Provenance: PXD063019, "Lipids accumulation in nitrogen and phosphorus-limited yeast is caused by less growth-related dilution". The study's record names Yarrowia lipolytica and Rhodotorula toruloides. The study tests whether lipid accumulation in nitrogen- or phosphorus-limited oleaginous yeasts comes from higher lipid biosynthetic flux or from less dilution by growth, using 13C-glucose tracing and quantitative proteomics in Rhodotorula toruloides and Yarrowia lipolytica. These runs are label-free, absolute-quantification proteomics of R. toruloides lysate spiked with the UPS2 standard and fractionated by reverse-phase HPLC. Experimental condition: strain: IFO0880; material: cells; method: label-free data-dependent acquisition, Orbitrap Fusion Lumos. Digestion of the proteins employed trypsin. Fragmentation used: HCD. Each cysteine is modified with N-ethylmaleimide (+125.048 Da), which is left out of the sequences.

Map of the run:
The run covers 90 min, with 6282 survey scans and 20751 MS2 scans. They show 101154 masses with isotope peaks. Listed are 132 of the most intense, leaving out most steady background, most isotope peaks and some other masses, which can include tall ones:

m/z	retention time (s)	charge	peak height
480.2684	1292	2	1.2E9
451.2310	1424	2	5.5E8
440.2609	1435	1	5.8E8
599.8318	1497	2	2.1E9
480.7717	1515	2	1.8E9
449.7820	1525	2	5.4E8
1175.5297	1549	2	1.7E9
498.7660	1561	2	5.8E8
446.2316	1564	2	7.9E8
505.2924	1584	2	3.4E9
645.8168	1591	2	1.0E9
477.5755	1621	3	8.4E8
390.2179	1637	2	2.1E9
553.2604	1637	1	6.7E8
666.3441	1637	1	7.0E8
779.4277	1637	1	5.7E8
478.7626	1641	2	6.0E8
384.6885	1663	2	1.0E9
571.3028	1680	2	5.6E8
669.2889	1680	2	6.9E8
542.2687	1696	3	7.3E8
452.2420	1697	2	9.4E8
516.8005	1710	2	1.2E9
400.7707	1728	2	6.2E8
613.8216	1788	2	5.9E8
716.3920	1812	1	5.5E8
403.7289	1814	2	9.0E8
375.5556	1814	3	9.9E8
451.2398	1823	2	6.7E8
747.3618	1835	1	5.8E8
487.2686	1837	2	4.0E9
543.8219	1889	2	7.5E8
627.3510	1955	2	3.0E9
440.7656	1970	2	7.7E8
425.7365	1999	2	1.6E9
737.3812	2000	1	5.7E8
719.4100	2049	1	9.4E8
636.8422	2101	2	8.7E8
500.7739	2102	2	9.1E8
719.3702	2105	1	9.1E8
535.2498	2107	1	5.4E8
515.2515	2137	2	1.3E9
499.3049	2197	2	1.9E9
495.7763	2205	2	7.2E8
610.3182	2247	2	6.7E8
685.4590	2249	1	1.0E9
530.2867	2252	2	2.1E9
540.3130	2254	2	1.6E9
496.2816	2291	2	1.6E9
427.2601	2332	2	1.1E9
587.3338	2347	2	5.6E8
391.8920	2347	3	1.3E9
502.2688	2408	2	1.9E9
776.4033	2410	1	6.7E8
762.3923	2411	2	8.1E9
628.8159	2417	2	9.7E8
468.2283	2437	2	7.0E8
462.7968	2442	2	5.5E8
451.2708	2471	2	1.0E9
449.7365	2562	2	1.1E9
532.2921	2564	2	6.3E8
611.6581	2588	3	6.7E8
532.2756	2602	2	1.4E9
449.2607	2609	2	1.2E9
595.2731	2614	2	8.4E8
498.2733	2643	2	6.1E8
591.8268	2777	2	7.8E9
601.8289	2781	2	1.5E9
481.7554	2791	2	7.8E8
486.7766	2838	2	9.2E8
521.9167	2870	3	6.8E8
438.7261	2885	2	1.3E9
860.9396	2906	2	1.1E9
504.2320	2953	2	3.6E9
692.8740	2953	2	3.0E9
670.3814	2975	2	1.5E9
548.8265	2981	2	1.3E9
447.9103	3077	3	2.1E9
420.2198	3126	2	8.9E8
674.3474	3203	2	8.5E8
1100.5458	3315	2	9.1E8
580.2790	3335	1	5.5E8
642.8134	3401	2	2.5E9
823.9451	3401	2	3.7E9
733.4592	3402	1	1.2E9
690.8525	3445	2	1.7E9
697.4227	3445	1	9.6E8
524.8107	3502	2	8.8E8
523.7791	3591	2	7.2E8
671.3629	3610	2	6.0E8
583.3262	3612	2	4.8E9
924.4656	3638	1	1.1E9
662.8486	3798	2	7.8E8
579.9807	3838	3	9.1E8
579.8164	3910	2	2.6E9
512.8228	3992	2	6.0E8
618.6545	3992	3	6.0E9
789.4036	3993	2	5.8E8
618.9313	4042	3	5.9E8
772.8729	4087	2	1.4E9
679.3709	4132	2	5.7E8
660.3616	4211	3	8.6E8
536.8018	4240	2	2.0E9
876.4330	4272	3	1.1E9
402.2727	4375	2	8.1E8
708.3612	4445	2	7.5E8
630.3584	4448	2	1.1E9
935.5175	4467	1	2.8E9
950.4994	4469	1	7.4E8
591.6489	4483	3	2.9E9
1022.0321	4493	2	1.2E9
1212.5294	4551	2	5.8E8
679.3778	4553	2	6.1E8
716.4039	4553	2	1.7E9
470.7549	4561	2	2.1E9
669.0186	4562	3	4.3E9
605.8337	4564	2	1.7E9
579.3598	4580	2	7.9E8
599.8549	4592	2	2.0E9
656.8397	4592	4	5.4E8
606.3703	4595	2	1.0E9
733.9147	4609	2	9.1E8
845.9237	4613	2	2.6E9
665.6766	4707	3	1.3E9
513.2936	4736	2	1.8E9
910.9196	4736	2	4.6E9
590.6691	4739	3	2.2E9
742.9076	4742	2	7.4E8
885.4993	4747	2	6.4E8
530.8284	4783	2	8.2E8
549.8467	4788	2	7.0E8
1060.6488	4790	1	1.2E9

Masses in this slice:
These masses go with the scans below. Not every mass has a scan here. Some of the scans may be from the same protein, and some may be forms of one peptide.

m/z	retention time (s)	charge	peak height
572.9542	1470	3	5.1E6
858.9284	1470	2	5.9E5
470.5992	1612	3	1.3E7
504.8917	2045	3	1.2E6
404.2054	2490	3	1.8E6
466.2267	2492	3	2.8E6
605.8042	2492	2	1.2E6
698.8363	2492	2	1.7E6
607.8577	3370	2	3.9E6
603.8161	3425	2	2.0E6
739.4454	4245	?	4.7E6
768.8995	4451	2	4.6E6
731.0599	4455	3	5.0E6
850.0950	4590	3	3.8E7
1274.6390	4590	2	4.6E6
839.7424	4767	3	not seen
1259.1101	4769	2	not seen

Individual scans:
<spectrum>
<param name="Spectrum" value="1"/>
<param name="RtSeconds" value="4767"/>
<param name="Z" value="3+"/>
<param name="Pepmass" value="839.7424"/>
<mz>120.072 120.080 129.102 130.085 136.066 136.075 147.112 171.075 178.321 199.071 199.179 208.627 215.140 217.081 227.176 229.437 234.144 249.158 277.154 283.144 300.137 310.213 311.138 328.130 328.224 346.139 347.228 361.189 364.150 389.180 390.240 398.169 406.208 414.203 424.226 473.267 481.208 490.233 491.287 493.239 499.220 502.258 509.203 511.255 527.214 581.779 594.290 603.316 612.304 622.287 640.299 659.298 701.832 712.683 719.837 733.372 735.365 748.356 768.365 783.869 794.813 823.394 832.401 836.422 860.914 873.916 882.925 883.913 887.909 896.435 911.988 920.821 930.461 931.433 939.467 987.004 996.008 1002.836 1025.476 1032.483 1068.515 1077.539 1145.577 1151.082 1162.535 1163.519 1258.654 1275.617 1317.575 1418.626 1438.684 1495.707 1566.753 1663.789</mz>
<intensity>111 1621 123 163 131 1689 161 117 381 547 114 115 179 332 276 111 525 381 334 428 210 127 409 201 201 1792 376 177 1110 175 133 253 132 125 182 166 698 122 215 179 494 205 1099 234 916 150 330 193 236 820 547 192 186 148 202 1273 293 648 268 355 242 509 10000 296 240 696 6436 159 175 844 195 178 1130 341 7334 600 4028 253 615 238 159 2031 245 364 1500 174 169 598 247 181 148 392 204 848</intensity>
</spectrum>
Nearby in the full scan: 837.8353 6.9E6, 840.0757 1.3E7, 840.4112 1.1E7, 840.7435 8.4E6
Best candidate: ESFYILTPAGYLHEYPSSDLSK
Est. probability: 0.99
Could also be: none found
Source protein: PH domain-containing protein (FGENESH: predicted gene_16.40, A0A0K3CQ73)
Ion assignments:
* 832.401 = y15++
* 939.467 = y17++
* 882.925 = y16++
* 996.008 = y18++
* 1077.539 = y19++
* 346.139 = b3-H2O
* 136.075 = imm(Y)
* 120.080 = imm(F)
* 1162.535 = y10
* 733.372 = y7
* 930.461 = y17-H2O++
* 364.150 = b3
* 509.203 = b4-H2O
* 527.214 = b4
* 1663.789 = y15
* 896.435 = y8
* 622.287 = b5-H2O
* 873.916 = y16-H2O++
* 748.356 = y13++
* 1025.476 = y9
* 987.004 = y18-H2O++
* 1275.617 = y11
* 640.299 = b5
* 199.071 = b2-H2O
* 234.144 = y2
* 823.394 = y15-H2O++
* 499.220 = a4
* 283.144 = internal FY-CO
* 311.138 = internal FY
* 1495.707 = y13
* 249.158 = internal YI-CO
* 347.228 = y3
* 1151.082 = y20++
* 783.869 = y14++
* 277.154 = internal YI
* 217.081 = b2
* 836.422 = b7-H2O
* 735.365 = b6-H2O
* 227.176 = internal IL
* 398.169 = internal SFY
* 612.304 = a5
* 511.255 = internal SFYI
* 491.287 = internal YILT
* 1566.753 = y14
* 719.837 = y12++
* 328.224 = internal ILT
* 215.140 = internal LT
* 389.180 = internal PAGY
* 130.085 = y1-NH3
* 147.112 = y1
* 1438.684 = y12
* 390.240 = internal YIL
* 310.213 = internal ILT-H2O
* 129.102 = y1-H2O
* 199.179 = internal IL-CO

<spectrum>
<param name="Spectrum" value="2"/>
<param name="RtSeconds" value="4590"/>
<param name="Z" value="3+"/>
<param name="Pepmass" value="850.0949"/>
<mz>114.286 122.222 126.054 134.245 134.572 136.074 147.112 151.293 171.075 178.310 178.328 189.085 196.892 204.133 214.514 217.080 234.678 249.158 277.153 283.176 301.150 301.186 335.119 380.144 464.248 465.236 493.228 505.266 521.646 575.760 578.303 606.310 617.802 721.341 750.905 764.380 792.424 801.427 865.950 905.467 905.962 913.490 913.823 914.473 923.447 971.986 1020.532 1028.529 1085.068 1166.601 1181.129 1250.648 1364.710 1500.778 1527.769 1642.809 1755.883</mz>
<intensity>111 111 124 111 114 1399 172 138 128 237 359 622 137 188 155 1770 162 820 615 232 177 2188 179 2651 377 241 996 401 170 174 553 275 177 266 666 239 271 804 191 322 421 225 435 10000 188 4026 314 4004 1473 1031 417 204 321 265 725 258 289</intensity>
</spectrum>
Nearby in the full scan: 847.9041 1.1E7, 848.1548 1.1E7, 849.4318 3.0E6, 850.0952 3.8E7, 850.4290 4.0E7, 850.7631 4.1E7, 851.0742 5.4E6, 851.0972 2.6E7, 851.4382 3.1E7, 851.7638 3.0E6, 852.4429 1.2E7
Best candidate: SEYLLDPETPLRNPMTINYPGK
Est. probability: 0.99
Could also be: none found
Source protein: PH domain-containing protein (FGENESH: predicted gene_16.40, A0A0K3CQ73)
Ion assignments:
* 914.473 = y16++
* 971.986 = y17++
* 1028.529 = y18++
* 380.144 = b3
* 301.186 = y3
* 217.080 = b2
* 1085.068 = y19++
* 136.074 = imm(Y)
* 1166.601 = y20++
* 493.228 = b4
* 249.158 = internal YL-CO
* 801.427 = y14++
* 750.905 = y13++
* 189.085 = a2
* 277.153 = internal YL
* 905.962 = y16-NH3++
* 505.266 = internal YLLD
* 464.248 = y4
* 606.310 = b5
* 792.424 = y7
* 721.341 = b6
* 1500.778 = y13
* 465.236 = a4
* 283.176 = y3-H2O
* 865.950 = y15++
* 204.133 = y2
* 147.112 = y1

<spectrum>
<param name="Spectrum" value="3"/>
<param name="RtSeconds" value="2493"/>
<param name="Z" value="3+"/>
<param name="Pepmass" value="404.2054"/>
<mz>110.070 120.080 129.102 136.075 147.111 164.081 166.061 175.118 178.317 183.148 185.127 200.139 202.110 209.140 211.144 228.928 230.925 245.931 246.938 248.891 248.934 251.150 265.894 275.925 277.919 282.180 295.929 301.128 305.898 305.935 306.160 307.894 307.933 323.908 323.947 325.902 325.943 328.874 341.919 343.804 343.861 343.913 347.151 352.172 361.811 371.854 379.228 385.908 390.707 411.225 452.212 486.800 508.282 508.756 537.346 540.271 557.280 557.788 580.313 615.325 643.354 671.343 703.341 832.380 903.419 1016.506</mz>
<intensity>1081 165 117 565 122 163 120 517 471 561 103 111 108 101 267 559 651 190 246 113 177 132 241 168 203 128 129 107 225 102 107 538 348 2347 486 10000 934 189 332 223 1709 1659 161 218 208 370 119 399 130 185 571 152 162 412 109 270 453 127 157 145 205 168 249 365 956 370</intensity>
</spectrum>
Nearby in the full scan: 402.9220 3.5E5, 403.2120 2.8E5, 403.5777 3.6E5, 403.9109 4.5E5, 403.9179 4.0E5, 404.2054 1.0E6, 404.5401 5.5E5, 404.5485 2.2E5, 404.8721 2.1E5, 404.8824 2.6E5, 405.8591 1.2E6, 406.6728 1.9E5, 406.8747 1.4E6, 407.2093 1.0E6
Best candidate: PPLAEYHPMR
Est. probability: 0.99
Could also be: none found
Source protein: non-specific serine/threonine protein kinase (RHTO0S_26e02014g, A0A061BN90)
Ion assignments:
* 110.070 = imm(H)
* 903.419 = y7
* 452.212 = y7++
* 136.075 = imm(Y)
* 175.118 = y1
* 557.280 = y9++
* 508.756 = y8++
* 371.854 = y9+++
* 1016.506 = y8
* 832.380 = y6
* 540.271 = y4
* 703.341 = y5
* 352.172 = y5++
* 671.343 = b6
* 508.282 = b5
* 379.228 = b4
* 202.110 = y3++
* 306.160 = y2

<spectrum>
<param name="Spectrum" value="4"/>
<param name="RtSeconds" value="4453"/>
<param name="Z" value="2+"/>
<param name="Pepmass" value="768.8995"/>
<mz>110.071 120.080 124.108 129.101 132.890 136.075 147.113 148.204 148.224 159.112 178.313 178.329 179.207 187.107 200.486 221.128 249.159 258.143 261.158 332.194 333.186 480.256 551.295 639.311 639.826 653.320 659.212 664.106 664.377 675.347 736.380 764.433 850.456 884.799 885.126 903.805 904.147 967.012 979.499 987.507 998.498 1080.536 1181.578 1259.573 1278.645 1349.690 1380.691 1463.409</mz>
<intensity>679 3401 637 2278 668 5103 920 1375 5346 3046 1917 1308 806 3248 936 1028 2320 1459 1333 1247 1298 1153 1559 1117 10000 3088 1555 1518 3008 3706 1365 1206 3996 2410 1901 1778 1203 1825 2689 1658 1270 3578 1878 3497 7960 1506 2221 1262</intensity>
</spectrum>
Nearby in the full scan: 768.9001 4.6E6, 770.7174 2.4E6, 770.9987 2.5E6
Best candidate: SVAPTTEWIAFASR as its M+1 isotope
Est. probability: 0.99
Could also be: none found
Source protein: PH domain-containing protein (FGENESH: predicted gene_16.40, A0A0K3CQ73)
Ion assignments:
* 639.826 = y11++
* 1278.645 = y11
* 850.456 = y7
* 675.347 = y12++
* 1080.536 = y9
* 120.080 = imm(F)
* 187.107 = b2
* 159.112 = a2
* 664.377 = y6
* 979.499 = y8
* 1181.578 = y10
* 551.295 = y5
* 1349.690 = y12
* 258.143 = b3
* 333.186 = y3
* 332.194 = internal IAF
* 480.256 = y4

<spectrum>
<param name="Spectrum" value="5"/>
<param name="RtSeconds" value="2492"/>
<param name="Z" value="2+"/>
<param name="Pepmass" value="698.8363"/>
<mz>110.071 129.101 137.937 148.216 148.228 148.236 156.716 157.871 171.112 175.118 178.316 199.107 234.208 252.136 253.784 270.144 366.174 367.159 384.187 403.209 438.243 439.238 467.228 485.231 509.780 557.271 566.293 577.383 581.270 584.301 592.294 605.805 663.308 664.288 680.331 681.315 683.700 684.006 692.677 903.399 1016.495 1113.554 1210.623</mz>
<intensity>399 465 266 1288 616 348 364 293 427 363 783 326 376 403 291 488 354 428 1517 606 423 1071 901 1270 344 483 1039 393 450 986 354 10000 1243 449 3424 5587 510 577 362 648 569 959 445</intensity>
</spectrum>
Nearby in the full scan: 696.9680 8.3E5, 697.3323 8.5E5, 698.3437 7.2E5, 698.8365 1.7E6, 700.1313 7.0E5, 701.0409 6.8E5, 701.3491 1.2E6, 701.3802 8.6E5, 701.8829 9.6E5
Against scan 3, this peptide measures about 186.06 Da heavier. Shared peaks include scan 3's y1, y7, y8 and y9++.
Best candidate: GEPPLAEYHPMR
Est. probability: 0.85
Could also be: none found
Source protein: non-specific serine/threonine protein kinase (RHTO0S_26e02014g, A0A061BN90)
Ion assignments:
* 605.805 = y10++
* 1113.554 = y9
* 903.399 = y7
* 403.209 = y3
* 1016.495 = y8
* 557.271 = y9++
* 1210.623 = y10
* 110.071 = imm(H)
* 175.118 = y1

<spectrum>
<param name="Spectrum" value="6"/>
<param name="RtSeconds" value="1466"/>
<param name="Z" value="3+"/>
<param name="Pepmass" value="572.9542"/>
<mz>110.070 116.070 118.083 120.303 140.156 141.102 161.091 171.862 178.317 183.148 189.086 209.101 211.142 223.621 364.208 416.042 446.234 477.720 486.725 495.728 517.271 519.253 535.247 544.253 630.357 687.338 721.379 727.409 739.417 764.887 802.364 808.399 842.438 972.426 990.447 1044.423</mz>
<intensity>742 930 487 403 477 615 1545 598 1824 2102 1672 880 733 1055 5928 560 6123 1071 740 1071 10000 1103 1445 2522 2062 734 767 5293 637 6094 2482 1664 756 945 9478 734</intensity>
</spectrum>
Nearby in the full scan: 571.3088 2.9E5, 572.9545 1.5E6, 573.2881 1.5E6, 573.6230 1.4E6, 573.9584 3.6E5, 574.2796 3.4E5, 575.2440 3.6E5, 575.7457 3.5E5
Best candidate: TSSSRPATSDPIAPSSR
Est. probability: 0.99
Could also be: none found
Source protein: Afadin-and alpha-actinin-Binding-domain containing protein (AAT19DRAFT_12212, A0A2T0AFN2)
Ion assignments:
* 517.271 = y5
* 990.447 = b10
* 446.234 = y4
* 764.887 = y15++
* 364.208 = y7++
* 727.409 = y7
* 544.253 = b11++
* 183.148 = internal PI-CO
* 630.357 = y6
* 189.086 = b2
* 808.399 = y16++
* 161.091 = a2
* 535.247 = b11-H2O++
* 519.253 = b5
* 495.728 = b10++
* 223.621 = y4++
* 972.426 = b10-H2O
* 721.379 = y14++
* 842.438 = y8
* 486.725 = b10-H2O++
* 687.338 = b7
* 211.142 = internal PI

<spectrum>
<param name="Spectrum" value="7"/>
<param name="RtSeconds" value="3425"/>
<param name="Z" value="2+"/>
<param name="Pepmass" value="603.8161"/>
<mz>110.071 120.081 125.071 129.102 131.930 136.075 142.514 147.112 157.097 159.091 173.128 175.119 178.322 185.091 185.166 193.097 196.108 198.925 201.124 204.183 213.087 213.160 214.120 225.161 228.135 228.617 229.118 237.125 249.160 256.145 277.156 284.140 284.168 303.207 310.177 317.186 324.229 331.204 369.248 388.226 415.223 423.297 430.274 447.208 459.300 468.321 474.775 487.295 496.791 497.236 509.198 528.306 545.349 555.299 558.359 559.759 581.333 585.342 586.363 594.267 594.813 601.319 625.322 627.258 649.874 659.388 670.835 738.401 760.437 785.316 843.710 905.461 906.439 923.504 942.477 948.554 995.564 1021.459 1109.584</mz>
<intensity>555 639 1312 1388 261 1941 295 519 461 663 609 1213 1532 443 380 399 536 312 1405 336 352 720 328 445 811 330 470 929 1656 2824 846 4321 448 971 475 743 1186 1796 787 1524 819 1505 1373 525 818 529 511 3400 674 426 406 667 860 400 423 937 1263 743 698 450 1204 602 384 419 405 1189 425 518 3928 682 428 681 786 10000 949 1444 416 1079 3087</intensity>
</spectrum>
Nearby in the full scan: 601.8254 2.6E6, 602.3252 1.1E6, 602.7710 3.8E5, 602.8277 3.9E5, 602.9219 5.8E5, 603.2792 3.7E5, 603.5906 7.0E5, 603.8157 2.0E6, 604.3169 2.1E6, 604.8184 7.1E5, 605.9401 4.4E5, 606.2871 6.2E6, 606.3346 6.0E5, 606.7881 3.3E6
Best candidate: PWYTNSLVAR
Est. probability: 0.99
Could also be: none found
Source protein: PH domain-containing protein (FGENESH: predicted gene_16.40, A0A0K3CQ73)
Ion assignments:
* 923.504 = y8
* 284.140 = b2
* 760.437 = y7
* 1109.584 = y9
* 256.145 = a2
* 136.075 = imm(Y)
* 175.119 = y1
* 594.813 = prec-H2O++
* 659.388 = y6
* 545.349 = y5
* 159.091 = imm(W)
* 447.208 = b3
* 555.299 = y9++

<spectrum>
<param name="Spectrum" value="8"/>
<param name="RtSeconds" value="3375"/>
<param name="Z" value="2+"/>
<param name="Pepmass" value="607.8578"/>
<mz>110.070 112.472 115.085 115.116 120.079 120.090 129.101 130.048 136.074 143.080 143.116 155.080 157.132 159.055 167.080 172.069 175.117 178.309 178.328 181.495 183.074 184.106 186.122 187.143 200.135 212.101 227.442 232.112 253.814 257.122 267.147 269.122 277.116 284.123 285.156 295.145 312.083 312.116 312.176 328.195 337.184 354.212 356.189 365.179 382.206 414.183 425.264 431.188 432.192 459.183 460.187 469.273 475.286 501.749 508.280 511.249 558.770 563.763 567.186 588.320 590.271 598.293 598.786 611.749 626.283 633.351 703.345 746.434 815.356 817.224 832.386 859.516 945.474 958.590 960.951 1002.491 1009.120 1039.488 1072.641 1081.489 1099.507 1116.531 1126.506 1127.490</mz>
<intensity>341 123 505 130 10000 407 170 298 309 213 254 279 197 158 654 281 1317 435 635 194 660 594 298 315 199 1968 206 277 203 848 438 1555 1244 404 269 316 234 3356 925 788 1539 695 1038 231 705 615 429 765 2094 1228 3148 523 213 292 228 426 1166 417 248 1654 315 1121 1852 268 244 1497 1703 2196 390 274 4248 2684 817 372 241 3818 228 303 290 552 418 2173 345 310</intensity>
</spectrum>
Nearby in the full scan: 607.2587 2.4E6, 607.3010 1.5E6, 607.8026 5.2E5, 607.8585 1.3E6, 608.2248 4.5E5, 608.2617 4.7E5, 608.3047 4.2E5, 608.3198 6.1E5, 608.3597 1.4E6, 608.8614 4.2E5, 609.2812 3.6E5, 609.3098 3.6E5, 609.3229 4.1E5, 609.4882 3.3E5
Best candidate: AANVLLSATGAVK
Est. probability: 0.90
Could also be: none found
Source protein: non-specific serine/threonine protein kinase (RHTO0S_26e02014g, A0A061BN90)
Ion assignments:
* 859.516 = y9
* 746.434 = y8
* 633.351 = y7
* 356.189 = b4
* 257.122 = b3
* 328.195 = a4
* 469.273 = b5
* 115.085 = a2
* 958.590 = y10
* 475.286 = y5
* 143.080 = b2
* 129.101 = y1-H2O

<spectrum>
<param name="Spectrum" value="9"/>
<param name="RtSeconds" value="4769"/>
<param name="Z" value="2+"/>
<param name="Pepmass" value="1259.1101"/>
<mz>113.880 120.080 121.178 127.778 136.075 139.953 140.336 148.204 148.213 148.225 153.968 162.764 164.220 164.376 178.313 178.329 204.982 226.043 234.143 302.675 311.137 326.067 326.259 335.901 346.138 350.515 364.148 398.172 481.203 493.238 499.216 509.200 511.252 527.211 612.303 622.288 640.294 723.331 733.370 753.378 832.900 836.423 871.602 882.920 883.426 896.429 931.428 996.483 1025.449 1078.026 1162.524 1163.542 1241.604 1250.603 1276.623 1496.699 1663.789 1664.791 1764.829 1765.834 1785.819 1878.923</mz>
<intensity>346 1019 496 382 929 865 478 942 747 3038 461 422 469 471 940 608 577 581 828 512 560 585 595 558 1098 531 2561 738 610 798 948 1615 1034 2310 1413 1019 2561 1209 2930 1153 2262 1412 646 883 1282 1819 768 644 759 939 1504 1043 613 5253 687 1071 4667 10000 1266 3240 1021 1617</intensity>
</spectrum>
Same neutral mass as scan 1, in a different charge state and at about the same time. Recurring here: that scan's b4, b5, y2, y7, y8, y10, y15 and y16++.
Best candidate: ESFYILTPAGYLHEYPSSDLSK
Est. probability: 0.90
Could also be: none found
Source protein: PH domain-containing protein (FGENESH: predicted gene_16.40, A0A0K3CQ73)
Ion assignments:
* 1250.603 = prec-NH3++
* 1663.789 = y15
* 733.370 = y7
* 364.148 = b3
* 640.294 = b5
* 527.211 = b4
* 896.429 = y8
* 509.200 = b4-H2O
* 1162.524 = y10
* 612.303 = a5
* 836.423 = b7-H2O
* 883.426 = y16++ M+1
* 1764.829 = y16
* 753.378 = b6
* 346.138 = b3-H2O
* 511.252 = internal SFYI
* 120.080 = imm(F)
* 622.288 = b5-H2O
* 499.216 = a4
* 136.075 = imm(Y)
* 882.920 = y16++
* 234.143 = y2
* 398.172 = internal SFY
* 311.137 = internal FY

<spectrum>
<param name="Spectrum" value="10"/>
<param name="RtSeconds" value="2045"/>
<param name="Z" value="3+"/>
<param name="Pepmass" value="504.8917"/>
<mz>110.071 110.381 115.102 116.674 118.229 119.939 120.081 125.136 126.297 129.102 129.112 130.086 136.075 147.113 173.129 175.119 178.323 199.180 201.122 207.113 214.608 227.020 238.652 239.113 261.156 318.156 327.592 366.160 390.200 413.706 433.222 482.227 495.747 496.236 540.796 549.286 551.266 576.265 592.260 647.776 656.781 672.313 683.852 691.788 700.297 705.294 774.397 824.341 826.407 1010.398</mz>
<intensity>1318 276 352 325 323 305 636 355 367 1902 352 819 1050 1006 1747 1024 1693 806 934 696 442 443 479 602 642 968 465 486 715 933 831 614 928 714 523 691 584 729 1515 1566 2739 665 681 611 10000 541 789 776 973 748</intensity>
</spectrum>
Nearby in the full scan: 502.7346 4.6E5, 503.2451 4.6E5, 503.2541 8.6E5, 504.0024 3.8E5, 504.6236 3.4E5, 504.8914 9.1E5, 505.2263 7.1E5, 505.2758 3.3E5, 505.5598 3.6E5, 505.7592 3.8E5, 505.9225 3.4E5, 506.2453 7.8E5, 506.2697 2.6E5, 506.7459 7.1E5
Best candidate: LSECEHLADENK
Est. probability: 0.99
Could also be: none found
Source protein: Afadin-and alpha-actinin-Binding-domain containing protein (AAT19DRAFT_12212, A0A2T0AFN2)
Ion assignments:
* 700.297 = y11++
* 656.781 = y10++
* 129.102 = y1-H2O
* 173.129 = a2
* 647.776 = y10-H2O++
* 592.260 = y9++
* 110.071 = imm(H)
* 147.113 = y1
* 826.407 = y7
* 201.122 = b2
* 413.706 = y7++
* 130.086 = y1-NH3
* 576.265 = y5
* 390.200 = y3
* 672.313 = y6-NH3
* 261.156 = y2
* 691.788 = y11-NH3++

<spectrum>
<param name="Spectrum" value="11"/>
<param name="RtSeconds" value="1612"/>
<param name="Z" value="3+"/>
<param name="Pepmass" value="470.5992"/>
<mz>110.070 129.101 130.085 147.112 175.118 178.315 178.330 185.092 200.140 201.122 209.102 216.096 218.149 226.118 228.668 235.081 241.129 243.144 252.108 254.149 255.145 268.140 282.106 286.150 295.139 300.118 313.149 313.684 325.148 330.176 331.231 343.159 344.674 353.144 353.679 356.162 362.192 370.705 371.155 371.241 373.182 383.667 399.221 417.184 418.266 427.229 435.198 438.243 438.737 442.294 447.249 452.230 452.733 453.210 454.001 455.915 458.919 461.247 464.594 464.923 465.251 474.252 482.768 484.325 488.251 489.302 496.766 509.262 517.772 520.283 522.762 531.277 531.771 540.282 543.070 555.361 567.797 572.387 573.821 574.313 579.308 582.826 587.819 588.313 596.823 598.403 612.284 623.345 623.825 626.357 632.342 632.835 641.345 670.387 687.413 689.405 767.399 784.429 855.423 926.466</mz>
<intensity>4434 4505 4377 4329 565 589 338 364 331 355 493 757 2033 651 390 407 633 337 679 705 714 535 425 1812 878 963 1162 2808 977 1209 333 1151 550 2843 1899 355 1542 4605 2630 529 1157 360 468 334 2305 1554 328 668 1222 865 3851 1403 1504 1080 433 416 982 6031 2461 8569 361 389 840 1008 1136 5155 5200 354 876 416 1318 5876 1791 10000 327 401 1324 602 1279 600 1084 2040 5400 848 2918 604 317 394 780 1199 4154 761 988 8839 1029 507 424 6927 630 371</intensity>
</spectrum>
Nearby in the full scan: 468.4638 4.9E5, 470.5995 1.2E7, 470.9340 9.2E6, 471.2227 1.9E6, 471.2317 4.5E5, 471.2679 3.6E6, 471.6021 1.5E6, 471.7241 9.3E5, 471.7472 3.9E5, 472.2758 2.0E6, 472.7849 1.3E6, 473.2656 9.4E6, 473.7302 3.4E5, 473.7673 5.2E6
Best candidate: TRLIADNHASLAK
Est. probability: 0.99
Could also be: none found
Source protein: PH domain-containing protein (FGENESH: predicted gene_16.40, A0A0K3CQ73)
Ion assignments:
* 540.282 = b10++
* 670.387 = b6
* 464.923 = prec-NH3+++
* 784.429 = b7
* 461.247 = b8++
* 531.277 = b10-H2O++
* 587.819 = b11-H2O++
* 496.766 = b9++
* 489.302 = y5
* 370.705 = y7++
* 129.101 = y1-H2O
* 110.070 = imm(H)
* 130.085 = y1-NH3
* 147.112 = y1
* 632.342 = b12++
* 596.823 = b11++
* 313.684 = y6++
* 464.594 = prec-H2O+++
* 418.266 = y4
* 218.149 = y2
* 531.771 = b10-NH3++
* 362.192 = y7-NH3++
* 452.733 = b8-NH3++
* 626.357 = y6
* 488.251 = b9-NH3++
* 484.325 = b4
* 588.313 = b11-NH3++
* 623.825 = b12-NH3++
* 252.108 = internal NH
* 241.129 = b2-NH3
* 855.423 = y8
* 371.241 = b3
* 209.102 = internal HA
* 767.399 = b7-NH3
* 520.283 = y10++
* 555.361 = b5
* 926.466 = y9
* 201.122 = y2-NH3
* 331.231 = y3
* 200.140 = y2-H2O

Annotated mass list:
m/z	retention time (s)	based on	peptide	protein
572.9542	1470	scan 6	TSSSRPATSDPIAPSSR	Afadin-and alpha-actinin-Binding-domain containing protein (A0A2T0AFN2)
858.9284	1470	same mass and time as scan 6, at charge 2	TSSSRPATSDPIAPSSR	Afadin-and alpha-actinin-Binding-domain containing protein (A0A2T0AFN2)
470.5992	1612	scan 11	TRLIADNHASLAK	PH domain-containing protein (A0A0K3CQ73)
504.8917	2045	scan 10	LSECEHLADENK	Afadin-and alpha-actinin-Binding-domain containing protein (A0A2T0AFN2)
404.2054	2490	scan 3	PPLAEYHPMR	non-specific serine/threonine protein kinase (A0A061BN90)
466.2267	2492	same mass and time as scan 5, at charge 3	GEPPLAEYHPMR	non-specific serine/threonine protein kinase (A0A061BN90)
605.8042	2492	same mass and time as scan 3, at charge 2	PPLAEYHPMR	non-specific serine/threonine protein kinase (A0A061BN90)
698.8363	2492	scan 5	GEPPLAEYHPMR	non-specific serine/threonine protein kinase (A0A061BN90)
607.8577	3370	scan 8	AANVLLSATGAVK	non-specific serine/threonine protein kinase (A0A061BN90)
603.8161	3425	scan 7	PWYTNSLVAR	PH domain-containing protein (A0A0K3CQ73)
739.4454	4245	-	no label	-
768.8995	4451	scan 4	SVAPTTEWIAFASR as its M+1 isotope	PH domain-containing protein (A0A0K3CQ73)
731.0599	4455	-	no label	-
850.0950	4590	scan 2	SEYLLDPETPLRNPMTINYPGK	PH domain-containing protein (A0A0K3CQ73)
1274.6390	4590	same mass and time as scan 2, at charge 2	SEYLLDPETPLRNPMTINYPGK	PH domain-containing protein (A0A0K3CQ73)
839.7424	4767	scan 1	ESFYILTPAGYLHEYPSSDLSK	PH domain-containing protein (A0A0K3CQ73)
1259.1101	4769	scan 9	ESFYILTPAGYLHEYPSSDLSK	PH domain-containing protein (A0A0K3CQ73)

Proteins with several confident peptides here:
- Scans 1, 2, 4, 7, 9 and 11: 5 peptides of PH domain-containing protein (FGENESH: predicted gene_16.40, A0A0K3CQ73). These scans cover residues 115-127, 196-205, 270-305 and 330-351 of its 633 residues.
- Scans 3, 5 and 8: 3 peptides of non-specific serine/threonine protein kinase (RHTO0S_26e02014g, A0A061BN90). These scans cover residues 169-181 and 237-248 of its 717 residues.
- Scans 6 and 10: 2 peptides of Afadin-and alpha-actinin-Binding-domain containing protein (AAT19DRAFT_12212, A0A2T0AFN2). These scans cover residues 262-273 and 549-565 of its 661 residues.